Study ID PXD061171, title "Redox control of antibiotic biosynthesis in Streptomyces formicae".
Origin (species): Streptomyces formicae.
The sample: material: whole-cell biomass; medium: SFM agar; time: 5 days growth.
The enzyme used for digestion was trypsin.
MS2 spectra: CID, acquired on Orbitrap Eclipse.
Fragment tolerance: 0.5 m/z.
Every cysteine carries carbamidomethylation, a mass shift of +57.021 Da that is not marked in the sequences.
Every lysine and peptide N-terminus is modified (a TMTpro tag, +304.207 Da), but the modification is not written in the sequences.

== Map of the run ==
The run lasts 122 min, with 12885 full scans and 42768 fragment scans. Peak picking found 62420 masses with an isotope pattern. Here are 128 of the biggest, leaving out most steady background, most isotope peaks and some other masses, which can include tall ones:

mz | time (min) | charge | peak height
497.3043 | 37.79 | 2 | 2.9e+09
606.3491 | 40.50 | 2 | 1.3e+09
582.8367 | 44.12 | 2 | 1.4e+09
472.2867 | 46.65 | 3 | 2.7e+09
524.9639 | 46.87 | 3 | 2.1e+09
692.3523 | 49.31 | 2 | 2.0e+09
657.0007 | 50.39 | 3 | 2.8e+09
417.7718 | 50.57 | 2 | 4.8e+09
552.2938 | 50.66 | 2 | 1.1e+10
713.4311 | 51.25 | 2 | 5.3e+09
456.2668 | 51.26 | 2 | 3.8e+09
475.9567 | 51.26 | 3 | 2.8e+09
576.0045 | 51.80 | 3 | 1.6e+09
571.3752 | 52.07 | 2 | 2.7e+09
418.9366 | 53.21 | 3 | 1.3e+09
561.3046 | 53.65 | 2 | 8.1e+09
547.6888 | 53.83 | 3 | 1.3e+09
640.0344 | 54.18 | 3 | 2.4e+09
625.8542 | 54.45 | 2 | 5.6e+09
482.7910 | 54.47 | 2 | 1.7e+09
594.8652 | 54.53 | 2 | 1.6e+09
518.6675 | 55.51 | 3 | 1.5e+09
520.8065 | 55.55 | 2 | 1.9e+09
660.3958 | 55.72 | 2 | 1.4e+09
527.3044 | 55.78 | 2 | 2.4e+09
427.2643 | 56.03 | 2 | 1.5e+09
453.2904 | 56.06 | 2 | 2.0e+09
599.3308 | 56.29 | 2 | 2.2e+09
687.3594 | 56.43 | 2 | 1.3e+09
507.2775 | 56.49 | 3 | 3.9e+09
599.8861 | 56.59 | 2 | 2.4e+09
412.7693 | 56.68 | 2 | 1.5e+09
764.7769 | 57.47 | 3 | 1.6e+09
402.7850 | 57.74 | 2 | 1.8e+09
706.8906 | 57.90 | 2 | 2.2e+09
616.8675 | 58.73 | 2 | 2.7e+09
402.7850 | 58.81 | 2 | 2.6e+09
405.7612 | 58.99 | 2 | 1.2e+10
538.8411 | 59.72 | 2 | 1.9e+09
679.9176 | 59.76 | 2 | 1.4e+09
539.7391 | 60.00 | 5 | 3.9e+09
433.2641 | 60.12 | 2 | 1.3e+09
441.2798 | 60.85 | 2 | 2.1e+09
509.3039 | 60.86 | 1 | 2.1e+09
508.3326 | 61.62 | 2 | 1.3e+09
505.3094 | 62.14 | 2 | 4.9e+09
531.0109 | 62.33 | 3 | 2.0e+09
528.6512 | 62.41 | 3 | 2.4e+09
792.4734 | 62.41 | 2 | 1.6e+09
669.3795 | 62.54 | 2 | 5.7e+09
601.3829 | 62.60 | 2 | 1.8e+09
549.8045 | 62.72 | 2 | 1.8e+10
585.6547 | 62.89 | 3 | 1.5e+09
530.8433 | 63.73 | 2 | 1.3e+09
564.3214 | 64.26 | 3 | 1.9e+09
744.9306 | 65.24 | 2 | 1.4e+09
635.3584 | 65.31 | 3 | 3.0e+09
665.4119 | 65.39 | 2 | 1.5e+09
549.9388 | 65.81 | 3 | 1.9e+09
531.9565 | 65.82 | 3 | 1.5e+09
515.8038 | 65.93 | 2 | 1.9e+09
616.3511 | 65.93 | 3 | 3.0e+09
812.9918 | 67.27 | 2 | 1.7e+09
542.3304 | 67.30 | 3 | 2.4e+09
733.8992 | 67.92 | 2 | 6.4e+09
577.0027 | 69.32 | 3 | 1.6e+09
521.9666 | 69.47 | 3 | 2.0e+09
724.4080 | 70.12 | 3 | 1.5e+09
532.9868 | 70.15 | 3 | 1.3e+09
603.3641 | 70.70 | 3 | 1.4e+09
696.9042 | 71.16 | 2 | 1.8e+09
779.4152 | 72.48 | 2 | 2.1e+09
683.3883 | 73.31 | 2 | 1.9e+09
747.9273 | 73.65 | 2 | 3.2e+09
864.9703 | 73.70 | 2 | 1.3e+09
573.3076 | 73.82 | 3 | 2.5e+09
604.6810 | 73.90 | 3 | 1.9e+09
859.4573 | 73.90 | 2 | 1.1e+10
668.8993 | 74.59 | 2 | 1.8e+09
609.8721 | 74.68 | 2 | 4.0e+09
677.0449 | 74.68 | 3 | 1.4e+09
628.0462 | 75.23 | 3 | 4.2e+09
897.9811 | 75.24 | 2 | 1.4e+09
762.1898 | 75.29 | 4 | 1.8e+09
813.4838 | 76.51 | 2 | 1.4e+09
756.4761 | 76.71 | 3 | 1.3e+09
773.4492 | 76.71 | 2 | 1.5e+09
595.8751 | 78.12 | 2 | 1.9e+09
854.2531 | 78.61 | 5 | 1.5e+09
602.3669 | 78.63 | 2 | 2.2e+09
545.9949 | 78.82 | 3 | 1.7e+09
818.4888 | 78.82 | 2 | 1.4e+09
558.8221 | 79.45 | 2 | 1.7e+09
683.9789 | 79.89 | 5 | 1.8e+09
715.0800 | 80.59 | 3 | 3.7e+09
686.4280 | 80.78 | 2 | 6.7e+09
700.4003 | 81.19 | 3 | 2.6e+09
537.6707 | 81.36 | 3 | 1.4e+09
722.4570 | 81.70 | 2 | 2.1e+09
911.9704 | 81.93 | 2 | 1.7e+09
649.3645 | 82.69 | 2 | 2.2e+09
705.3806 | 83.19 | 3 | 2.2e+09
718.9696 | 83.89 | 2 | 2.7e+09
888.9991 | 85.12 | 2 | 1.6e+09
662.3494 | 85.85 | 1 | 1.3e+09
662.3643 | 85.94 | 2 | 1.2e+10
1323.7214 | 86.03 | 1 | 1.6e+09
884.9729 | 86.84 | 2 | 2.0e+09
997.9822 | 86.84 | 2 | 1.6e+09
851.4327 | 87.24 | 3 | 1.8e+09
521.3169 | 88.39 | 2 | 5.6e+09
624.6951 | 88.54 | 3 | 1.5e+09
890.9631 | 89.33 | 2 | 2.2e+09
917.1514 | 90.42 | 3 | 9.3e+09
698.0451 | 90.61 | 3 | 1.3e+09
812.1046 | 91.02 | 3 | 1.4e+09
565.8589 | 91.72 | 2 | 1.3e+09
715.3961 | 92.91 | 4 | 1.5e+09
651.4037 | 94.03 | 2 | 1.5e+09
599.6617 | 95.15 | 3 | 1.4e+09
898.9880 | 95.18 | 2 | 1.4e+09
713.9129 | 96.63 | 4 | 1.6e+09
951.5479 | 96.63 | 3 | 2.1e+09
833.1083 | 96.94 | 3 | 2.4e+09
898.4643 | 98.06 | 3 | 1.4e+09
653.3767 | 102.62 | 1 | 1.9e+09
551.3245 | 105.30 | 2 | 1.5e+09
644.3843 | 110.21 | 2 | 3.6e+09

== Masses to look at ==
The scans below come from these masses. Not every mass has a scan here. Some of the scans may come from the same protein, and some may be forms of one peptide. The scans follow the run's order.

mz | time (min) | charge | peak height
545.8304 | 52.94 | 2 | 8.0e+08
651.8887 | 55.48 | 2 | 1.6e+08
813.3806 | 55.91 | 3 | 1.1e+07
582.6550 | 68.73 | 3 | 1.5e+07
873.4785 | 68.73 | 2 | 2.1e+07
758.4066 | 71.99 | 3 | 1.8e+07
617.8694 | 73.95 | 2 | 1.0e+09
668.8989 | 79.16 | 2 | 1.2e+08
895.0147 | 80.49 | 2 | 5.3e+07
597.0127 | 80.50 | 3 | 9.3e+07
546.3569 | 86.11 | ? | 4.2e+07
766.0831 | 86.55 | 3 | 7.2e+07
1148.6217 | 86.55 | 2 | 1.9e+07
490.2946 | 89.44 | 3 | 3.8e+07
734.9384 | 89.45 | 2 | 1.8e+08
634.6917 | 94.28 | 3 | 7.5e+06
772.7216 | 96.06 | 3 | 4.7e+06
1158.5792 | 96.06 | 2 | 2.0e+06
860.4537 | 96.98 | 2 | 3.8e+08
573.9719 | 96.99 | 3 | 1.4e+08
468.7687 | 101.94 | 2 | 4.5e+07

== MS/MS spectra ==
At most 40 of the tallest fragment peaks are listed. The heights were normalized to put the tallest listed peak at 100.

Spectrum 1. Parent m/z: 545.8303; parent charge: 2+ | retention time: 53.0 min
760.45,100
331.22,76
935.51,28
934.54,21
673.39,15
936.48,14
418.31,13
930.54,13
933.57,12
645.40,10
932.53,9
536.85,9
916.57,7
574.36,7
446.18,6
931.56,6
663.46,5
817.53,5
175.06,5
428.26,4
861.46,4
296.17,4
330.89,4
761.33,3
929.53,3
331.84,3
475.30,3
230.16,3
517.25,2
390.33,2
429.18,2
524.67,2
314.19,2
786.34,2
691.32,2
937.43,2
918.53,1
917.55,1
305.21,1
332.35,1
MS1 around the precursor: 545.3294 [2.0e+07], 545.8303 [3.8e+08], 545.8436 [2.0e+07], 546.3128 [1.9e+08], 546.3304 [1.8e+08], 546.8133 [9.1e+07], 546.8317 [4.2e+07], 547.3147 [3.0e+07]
Match: LVGADGVR (98%)
From: Helicase-like (KY5_6034, A0A291QHH6)
Ion assignments: y1 = 175.06, y3-NH3 = 314.19, y3 = 331.22, a1 = 390.33, b1 = 418.31, y4-H2O = 428.26, y4 = 446.18, y5 = 517.25, precursor-H2O++ = 536.85, b4 = 645.40, y7 = 673.39, b5 = 760.45, b5 iso1 = 761.33, b6 = 817.53, b7 = 916.57, b7 iso1 = 917.55

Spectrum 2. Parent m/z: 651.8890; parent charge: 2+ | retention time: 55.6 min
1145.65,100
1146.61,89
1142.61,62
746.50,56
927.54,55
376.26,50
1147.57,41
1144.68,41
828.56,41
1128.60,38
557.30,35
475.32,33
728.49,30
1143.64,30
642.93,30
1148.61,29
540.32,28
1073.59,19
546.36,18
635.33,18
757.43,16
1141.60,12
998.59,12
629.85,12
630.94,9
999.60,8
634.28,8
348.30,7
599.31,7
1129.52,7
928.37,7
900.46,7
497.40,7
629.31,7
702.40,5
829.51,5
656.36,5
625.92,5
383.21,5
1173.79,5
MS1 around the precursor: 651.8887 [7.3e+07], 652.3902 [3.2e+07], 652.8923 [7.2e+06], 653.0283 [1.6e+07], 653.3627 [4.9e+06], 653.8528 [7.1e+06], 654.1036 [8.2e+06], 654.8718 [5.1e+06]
Match: AVATVPGVER (99%)
From: DNA-binding response regulator, LuxR family (KY5_4856, A0A291QEG1)
Ion assignments: a1 = 348.30, b1 = 376.26, b2 = 475.32, y5-NH3 = 540.32, b3 = 546.36, y5 = 557.30, b4-H2O = 629.31, precursor-H2O++ = 642.93, y6 = 656.36, b5-H2O = 728.49, b5 = 746.50, y7 = 757.43, y8 = 828.56, y8 iso1 = 829.51, b7 = 900.46, y9 = 927.54, y9 iso1 = 928.37, b8 = 999.60, b9 = 1128.60, b9 iso1 = 1129.52

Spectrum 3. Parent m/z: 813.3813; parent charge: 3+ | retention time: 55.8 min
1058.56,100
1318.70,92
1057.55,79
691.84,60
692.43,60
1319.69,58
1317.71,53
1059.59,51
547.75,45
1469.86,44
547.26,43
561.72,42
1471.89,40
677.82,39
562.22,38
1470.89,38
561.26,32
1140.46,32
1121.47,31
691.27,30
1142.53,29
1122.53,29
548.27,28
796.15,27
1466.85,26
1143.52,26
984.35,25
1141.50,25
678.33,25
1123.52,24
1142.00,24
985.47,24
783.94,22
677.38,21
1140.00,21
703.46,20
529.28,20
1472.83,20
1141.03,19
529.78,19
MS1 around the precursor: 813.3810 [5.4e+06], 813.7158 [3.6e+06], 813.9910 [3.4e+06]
Match: SNTCCGHPYPGEAPFAAAAR (60%)
From: Isopentenyl-diphosphate Delta-isomerase (idi, A0A291QK94), if the peptide is right
Ion assignments: y11++ = 529.28, b7++ = 561.72, b9++ = 691.27, y7 = 703.46, b6 = 984.35, y11 = 1057.55, b7 = 1121.47, y13 = 1317.71

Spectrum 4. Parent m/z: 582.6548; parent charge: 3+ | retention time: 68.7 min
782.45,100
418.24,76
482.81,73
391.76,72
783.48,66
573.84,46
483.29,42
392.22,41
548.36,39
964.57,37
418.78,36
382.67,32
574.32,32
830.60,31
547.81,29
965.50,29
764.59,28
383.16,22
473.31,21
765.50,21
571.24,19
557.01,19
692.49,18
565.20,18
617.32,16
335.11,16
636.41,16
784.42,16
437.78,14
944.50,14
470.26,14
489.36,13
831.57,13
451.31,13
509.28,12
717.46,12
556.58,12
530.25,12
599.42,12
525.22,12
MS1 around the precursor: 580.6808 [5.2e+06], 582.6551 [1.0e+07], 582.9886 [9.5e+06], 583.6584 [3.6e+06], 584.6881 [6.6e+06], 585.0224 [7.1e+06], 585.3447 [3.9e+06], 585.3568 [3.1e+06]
Match: LAFQAEPAENPVR (90%)
From: Helicase-like (KY5_6034, A0A291QHH6)
Ion assignments: y7++ = 391.76, b1 = 418.24, b6++ = 482.81, b2 = 489.36, b3 = 636.41, b4 = 764.59, y7 = 782.45, y7 iso1 = 783.48, b6 = 964.57, b6 iso1 = 965.50

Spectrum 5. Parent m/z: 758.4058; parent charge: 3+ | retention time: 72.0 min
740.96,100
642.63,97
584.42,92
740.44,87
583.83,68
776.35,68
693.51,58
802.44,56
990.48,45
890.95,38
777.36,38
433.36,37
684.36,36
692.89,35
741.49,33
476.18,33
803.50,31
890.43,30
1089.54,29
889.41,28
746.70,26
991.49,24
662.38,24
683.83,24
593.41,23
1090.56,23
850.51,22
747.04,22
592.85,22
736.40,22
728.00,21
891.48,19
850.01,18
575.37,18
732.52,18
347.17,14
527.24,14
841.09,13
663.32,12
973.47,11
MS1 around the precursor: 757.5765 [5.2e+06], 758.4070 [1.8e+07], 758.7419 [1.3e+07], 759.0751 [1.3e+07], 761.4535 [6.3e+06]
Match: QPGSGAPATLVTLNSVEDGR (99%)
From: Helicase-like (KY5_6034, A0A291QHH6)
Ion assignments: y3 = 347.17, b1 = 433.36, y4 = 476.18, y5 = 575.37, b10-H2O++ = 583.83, b10++ or y11-H2O++ = 592.85, b11++ = 642.63, y6 = 662.38, y6 iso1 = 663.32, b12-H2O++ = 683.83, b12++ = 692.89, y14++ = 736.40, b13-H2O++ = 740.44, y7 = 776.35, y7 iso1 = 777.36, b6 = 802.44, b6 iso1 = 803.50, b15-H2O++ = 841.09, b15++ = 850.01, y8 = 889.41, y9-NH3 = 973.47, y9 = 990.48, y9 iso1 = 991.49, y10 = 1089.54, y10 iso1 = 1090.56

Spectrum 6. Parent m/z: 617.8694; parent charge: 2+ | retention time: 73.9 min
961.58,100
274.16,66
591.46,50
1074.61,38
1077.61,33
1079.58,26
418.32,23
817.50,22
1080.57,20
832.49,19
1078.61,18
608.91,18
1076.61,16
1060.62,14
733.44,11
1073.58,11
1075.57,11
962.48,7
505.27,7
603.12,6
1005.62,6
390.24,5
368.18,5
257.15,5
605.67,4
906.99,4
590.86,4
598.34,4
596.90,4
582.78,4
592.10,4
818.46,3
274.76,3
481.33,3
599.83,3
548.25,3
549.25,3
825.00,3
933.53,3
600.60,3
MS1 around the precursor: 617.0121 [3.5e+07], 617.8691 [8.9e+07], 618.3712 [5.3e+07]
Match: ISDLVEVR (99%)
From: Helicase-like (KY5_6034, A0A291QHH6)
Ion assignments: y2-NH3 = 257.15, y2 = 274.16, a1 = 390.24, b1 = 418.32, b2 = 505.27, y5-NH3 = 598.34, precursor-H2O++ = 608.91, b4 = 733.44, y7 = 817.50, y7 iso1 = 818.46, b5 = 832.49, a6 = 933.53, b6 = 961.58, b6 iso1 = 962.48, b7 = 1060.62

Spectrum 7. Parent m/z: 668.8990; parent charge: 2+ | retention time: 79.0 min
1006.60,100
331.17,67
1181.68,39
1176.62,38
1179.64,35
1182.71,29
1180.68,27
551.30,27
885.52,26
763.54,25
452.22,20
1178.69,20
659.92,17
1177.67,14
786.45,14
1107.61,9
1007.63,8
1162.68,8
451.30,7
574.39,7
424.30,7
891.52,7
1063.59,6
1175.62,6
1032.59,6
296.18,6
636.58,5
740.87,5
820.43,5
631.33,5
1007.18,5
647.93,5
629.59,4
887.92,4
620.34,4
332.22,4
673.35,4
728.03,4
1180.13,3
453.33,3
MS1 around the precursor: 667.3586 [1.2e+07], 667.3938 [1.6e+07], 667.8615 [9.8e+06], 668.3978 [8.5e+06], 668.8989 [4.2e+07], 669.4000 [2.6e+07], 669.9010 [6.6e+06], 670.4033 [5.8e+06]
Relative to scan 1, the neutral mass is about 246.14 Da heavier. Recurring here: that scan's y3 and y7. Shifted by that mass: scan 1's b4 to 891.52 (b6 here), b5 to 1006.60 (b7 here), b6 to 1063.59 (b8 here), b7 to 1162.68 (b9 here).
Match: FVLVGADGVR (99%)
From: Helicase-like (KY5_6034, A0A291QHH6)
Ion assignments: y3 = 331.17, a1 = 424.30, b1 = 452.22, b1 iso1 = 453.33, b2 = 551.30, y6 = 574.39, a3 = 636.58, precursor-H2O++ = 659.92, y7 = 673.35, b4 = 763.54, y8 = 786.45, b5 = 820.43, y9 = 885.52, b6 = 891.52, b7 = 1006.60, b8 = 1063.59, b9 = 1162.68

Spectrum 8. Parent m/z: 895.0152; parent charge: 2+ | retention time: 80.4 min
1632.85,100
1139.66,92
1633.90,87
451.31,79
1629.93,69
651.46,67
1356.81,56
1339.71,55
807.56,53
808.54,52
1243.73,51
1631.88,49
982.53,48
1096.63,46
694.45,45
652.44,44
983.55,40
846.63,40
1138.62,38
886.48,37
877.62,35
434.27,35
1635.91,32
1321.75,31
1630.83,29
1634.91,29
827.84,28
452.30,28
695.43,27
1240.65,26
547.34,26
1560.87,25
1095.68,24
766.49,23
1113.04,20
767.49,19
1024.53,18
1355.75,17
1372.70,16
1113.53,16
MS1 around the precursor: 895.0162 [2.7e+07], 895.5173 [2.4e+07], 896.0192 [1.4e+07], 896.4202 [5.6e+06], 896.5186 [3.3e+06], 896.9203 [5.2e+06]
Match: ELFLSEDTVK (99%)
From: DNA-binding response regulator, LuxR family (KY5_4856, A0A291QEG1)
Ion assignments: b1 = 434.27, y1 = 451.31, y1 iso1 = 452.30, b2 = 547.34, y3 = 651.46, b3 = 694.45, b3 iso1 = 695.43, y4 = 766.49, b4 = 807.56, precursor-H2O++ = 886.48, y6 = 982.53, y7 = 1095.68, b7 = 1138.62, y9 = 1355.75

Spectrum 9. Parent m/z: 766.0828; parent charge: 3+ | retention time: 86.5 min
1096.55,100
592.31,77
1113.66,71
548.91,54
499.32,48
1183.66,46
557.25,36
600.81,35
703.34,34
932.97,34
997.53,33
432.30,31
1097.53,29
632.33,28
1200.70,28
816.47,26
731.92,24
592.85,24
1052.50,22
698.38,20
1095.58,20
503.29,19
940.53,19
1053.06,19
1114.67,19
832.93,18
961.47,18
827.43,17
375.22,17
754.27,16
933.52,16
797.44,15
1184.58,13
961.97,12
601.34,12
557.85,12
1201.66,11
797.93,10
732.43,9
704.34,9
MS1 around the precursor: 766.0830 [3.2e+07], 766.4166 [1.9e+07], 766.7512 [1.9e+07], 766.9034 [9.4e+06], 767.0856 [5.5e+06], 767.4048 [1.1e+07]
Match: TYEELGVSPSLLAEAGTVR (99%)
From: Isopentenyl-diphosphate Delta-isomerase (idi, A0A291QK94)
Ion assignments: y3 = 375.22, y4 = 432.30, b6++ = 499.32, y5 = 503.29, y11++ = 557.25, y12++ = 600.81, y6 = 632.33, b3 = 698.38, y7 = 703.34, y7 iso1 = 704.34, b11-H2O++ = 731.92, b12++ = 797.44, y8 = 816.47, b4 = 827.43, b13++ = 832.93, b15++ = 932.97, b5 = 940.53, b16++ = 961.47, b6 = 997.53, y11-H2O = 1095.58, b7 = 1096.55, b7 iso1 = 1097.53, y11 = 1113.66, y11 iso1 = 1114.67, b8 = 1183.66, b8 iso1 = 1184.58, y12 = 1200.70, y12 iso1 = 1201.66

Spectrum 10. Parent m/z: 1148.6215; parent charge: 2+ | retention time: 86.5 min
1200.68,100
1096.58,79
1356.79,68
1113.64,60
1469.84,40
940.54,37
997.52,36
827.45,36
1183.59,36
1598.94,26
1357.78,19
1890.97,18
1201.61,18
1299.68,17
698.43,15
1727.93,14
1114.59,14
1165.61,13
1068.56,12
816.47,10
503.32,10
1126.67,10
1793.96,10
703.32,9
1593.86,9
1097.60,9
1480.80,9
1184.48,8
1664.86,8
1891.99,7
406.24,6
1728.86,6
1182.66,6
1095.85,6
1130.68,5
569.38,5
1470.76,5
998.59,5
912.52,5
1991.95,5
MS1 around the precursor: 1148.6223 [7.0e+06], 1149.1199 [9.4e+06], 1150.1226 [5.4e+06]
The same neutral mass as scan 9, in a different charge state and at about the same time. Recurring here: that scan's b6, b7, b8, y5, y7, y8, y11 and y12.
Match: TYEELGVSPSLLAEAGTVR (99%)
From: Isopentenyl-diphosphate Delta-isomerase (idi, A0A291QK94)
Ion assignments: b1 = 406.24, y5 = 503.32, b2 = 569.38, b3 = 698.43, y7 = 703.32, y8 = 816.47, b4 = 827.45, b5 = 940.54, b6 = 997.52, a7 = 1068.56, b7 = 1096.58, b7 iso1 = 1097.60, y11 = 1113.64, y11 iso1 = 1114.59, b8-H2O = 1165.61, y12-H2O = 1182.66, b8 = 1183.59, b8 iso1 = 1184.48, y12 = 1200.68, y12 iso1 = 1201.61, y13 = 1299.68, y14 = 1356.79, y14 iso1 = 1357.78, y15 = 1469.84, y15 iso1 = 1470.76, b11 = 1480.80, b12 = 1593.86, y16 = 1598.94, b13 = 1664.86, y17 = 1727.93, y17 iso1 = 1728.86, b14 = 1793.96, y18 = 1890.97, y18 iso1 = 1891.99

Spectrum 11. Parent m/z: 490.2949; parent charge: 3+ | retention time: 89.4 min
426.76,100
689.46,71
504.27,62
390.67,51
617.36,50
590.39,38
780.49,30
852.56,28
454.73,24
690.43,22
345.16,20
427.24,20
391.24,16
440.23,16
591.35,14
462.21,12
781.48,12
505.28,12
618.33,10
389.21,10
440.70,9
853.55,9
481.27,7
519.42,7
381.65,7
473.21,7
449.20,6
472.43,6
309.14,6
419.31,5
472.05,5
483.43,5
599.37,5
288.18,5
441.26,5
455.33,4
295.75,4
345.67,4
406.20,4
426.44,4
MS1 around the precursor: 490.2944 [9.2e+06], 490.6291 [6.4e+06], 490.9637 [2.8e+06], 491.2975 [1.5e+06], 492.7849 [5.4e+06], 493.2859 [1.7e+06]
Match: TIAVYLDTLR (99%)
From: Helicase-like (KY5_6034, A0A291QHH6)
Ion assignments: y2 = 288.18, y5++ = 309.14, y3 = 389.21, y6++ = 390.67, b1 = 406.20, b5++ = 426.76, y7++ = 440.23, b6++ = 483.43, y4 = 504.27, y4 iso1 = 505.28, b2 = 519.42, b3 = 590.39, y5-H2O = 599.37, y5 = 617.36, y5 iso1 = 618.33, b4 = 689.46, b4 iso1 = 690.43, y6 = 780.49, y6 iso1 = 781.48, b5 = 852.56, b5 iso1 = 853.55

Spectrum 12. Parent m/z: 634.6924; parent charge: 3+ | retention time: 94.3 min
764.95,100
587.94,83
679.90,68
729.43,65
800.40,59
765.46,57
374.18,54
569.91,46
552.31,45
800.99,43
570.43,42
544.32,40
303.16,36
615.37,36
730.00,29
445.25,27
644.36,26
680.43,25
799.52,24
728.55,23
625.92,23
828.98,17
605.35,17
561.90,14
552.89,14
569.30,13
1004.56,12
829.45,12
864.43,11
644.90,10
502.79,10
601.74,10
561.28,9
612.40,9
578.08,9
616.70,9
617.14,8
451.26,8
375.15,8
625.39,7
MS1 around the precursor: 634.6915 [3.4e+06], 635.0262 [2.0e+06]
Match: VAEDLDGVALAVAAGAR (99%)
From: DNA-binding response regulator, LuxR family (KY5_4856, A0A291QEG1)
Ion assignments: y3 = 303.16, y4 = 374.18, y4 iso1 = 375.15, y5 = 445.25, b7++ = 502.79, y6 = 544.32, b8++ = 552.31, b9++ = 587.94, y7 = 615.37, b10++ = 644.36, b11++ = 679.90, y8 = 728.55, b12++ = 729.43, b13++ = 764.95, y9 = 799.52, b14++ = 800.40, b15++ = 828.98, b16++ = 864.43, b7 = 1004.56

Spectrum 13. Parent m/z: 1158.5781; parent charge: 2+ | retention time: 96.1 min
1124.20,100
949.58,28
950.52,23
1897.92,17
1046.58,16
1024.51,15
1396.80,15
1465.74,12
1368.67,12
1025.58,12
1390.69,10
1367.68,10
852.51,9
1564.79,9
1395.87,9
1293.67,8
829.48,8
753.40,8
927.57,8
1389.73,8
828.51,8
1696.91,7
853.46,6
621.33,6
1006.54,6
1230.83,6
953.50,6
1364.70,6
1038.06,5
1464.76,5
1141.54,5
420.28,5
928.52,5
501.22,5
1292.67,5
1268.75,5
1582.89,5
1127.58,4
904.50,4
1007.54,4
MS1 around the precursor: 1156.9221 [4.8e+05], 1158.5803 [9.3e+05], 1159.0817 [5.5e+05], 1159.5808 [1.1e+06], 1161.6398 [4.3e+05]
Match: DGFEVTAMPDGLSGLEAFR (90%)
From: Transcriptional regulatory protein CseB (KY5_4501c, A0A291QCT8)
Ion assignments: b1 = 420.28, b4 = 753.40, b5 = 852.51, b5 iso1 = 853.46, y9 = 949.58, b6 = 953.50, b7-H2O = 1006.54, b7 = 1024.51, b7 iso1 = 1025.58, y10-H2O = 1046.58, a8 = 1127.58, y12 = 1292.67, b10 = 1367.68, a11 = 1396.80, y14 = 1464.76

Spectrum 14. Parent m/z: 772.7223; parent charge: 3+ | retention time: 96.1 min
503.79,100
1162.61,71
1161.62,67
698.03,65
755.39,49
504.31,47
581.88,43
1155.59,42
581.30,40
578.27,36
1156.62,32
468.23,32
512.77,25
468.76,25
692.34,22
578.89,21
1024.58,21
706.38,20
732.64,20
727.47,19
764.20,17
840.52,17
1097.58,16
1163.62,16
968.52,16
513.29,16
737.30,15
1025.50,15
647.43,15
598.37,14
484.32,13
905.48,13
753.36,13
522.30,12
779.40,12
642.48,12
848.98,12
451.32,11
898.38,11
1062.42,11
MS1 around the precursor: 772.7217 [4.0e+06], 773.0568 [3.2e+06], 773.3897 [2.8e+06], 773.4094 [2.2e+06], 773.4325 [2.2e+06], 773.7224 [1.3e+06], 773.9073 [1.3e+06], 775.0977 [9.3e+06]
Match: DGFEVTAMPDGLSGLEAFR (90%)
From: Transcriptional regulatory protein CseB (KY5_4501c, A0A291QCT8)
Ion assignments: y4 = 522.30, y11++ = 581.30, y6 = 692.34, b4 = 753.36, y7 = 779.40, b15++ = 898.38, b7 = 1024.58, b7 iso1 = 1025.50, b8 = 1155.59, b8 iso1 = 1156.62, y11 = 1161.62

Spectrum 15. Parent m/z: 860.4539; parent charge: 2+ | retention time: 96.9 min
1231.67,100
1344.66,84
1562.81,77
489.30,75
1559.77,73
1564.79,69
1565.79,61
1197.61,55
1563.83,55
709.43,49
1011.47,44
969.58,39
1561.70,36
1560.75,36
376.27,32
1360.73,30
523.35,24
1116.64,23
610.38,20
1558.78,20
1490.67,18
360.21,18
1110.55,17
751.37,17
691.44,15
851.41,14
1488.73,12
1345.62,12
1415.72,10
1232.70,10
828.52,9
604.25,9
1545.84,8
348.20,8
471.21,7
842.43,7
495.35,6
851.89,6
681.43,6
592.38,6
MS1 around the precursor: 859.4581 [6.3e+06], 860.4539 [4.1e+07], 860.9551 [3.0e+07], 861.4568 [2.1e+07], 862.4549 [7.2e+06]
Match: AFSVFLFDEQGR (99%)
From: Isopentenyl-diphosphate Delta-isomerase (idi, A0A291QK94)
Ion assignments: a1 = 348.20, y3 = 360.21, b1 = 376.27, y4-H2O = 471.21, y4 = 489.30, a2 = 495.35, b2 = 523.35, b3-H2O = 592.38, y5 = 604.25, b3 = 610.38, a4 = 681.43, b4-H2O = 691.44, b4 = 709.43, y6 = 751.37, a5 = 828.52, precursor-H2O++ = 851.41, b6 = 969.58, y8 = 1011.47, y9 = 1110.55, b7 = 1116.64, y10 = 1197.61, b8 = 1231.67, b8 iso1 = 1232.70, y11 = 1344.66, y11 iso1 = 1345.62, b9 = 1360.73, b10 = 1488.73, b11 = 1545.84

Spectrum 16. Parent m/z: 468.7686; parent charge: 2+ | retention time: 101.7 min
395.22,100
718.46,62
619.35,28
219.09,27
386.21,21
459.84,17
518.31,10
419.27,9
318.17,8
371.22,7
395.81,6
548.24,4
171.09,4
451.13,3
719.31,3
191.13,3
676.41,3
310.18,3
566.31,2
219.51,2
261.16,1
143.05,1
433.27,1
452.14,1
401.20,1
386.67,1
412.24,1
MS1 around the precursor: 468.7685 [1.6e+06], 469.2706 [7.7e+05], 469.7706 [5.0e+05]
Match: unknown

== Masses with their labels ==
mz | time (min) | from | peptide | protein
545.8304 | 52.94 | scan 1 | LVGADGVR | Helicase-like (A0A291QHH6)
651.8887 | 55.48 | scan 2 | AVATVPGVER | DNA-binding response regulator, LuxR family (A0A291QEG1)
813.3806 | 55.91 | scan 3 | SNTCCGHPYPGEAPFAAAAR (uncertain) | idi, if the peptide is right
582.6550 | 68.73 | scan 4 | LAFQAEPAENPVR | Helicase-like (A0A291QHH6)
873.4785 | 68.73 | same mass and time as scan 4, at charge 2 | LAFQAEPAENPVR | Helicase-like (A0A291QHH6)
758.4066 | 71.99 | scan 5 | QPGSGAPATLVTLNSVEDGR | Helicase-like (A0A291QHH6)
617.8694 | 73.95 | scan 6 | ISDLVEVR | Helicase-like (A0A291QHH6)
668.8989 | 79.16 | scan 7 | FVLVGADGVR | Helicase-like (A0A291QHH6)
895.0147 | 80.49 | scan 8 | ELFLSEDTVK | DNA-binding response regulator, LuxR family (A0A291QEG1)
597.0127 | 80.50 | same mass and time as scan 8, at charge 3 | ELFLSEDTVK | DNA-binding response regulator, LuxR family (A0A291QEG1)
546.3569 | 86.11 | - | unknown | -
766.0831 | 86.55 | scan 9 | TYEELGVSPSLLAEAGTVR | idi
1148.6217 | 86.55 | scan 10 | TYEELGVSPSLLAEAGTVR | idi
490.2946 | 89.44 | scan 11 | TIAVYLDTLR | Helicase-like (A0A291QHH6)
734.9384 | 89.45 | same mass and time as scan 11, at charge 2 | TIAVYLDTLR | Helicase-like (A0A291QHH6)
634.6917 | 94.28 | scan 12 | VAEDLDGVALAVAAGAR | DNA-binding response regulator, LuxR family (A0A291QEG1)
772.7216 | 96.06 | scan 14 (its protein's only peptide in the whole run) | DGFEVTAMPDGLSGLEAFR | Transcriptional regulatory protein CseB (A0A291QCT8) (rests on one peptide)
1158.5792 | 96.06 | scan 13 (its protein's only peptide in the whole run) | DGFEVTAMPDGLSGLEAFR | Transcriptional regulatory protein CseB (A0A291QCT8) (rests on one peptide)
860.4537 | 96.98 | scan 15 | AFSVFLFDEQGR | idi
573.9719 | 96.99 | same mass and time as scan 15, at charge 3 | AFSVFLFDEQGR | idi
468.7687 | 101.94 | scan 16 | unknown | -

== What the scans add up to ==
- Scans 1, 4, 5, 6, 7 and 11: 6 peptides of Helicase-like (KY5_6034, A0A291QHH6). These scans cover residues 34-41, 57-76, 445-454, 594-606 and 890-899 of its 1081 residues.
- Scans 2, 8 and 12: 3 peptides of DNA-binding response regulator, LuxR family (KY5_4856, A0A291QEG1). These scans cover residues 20-29, 83-99 and 165-174 of its 203 residues.
- Scans 9, 10 and 15: 2 peptides of Isopentenyl-diphosphate Delta-isomerase (idi, A0A291QK94). These scans cover residues 50-61 and 100-118 of its 197 residues. Scan 3 may belong here too.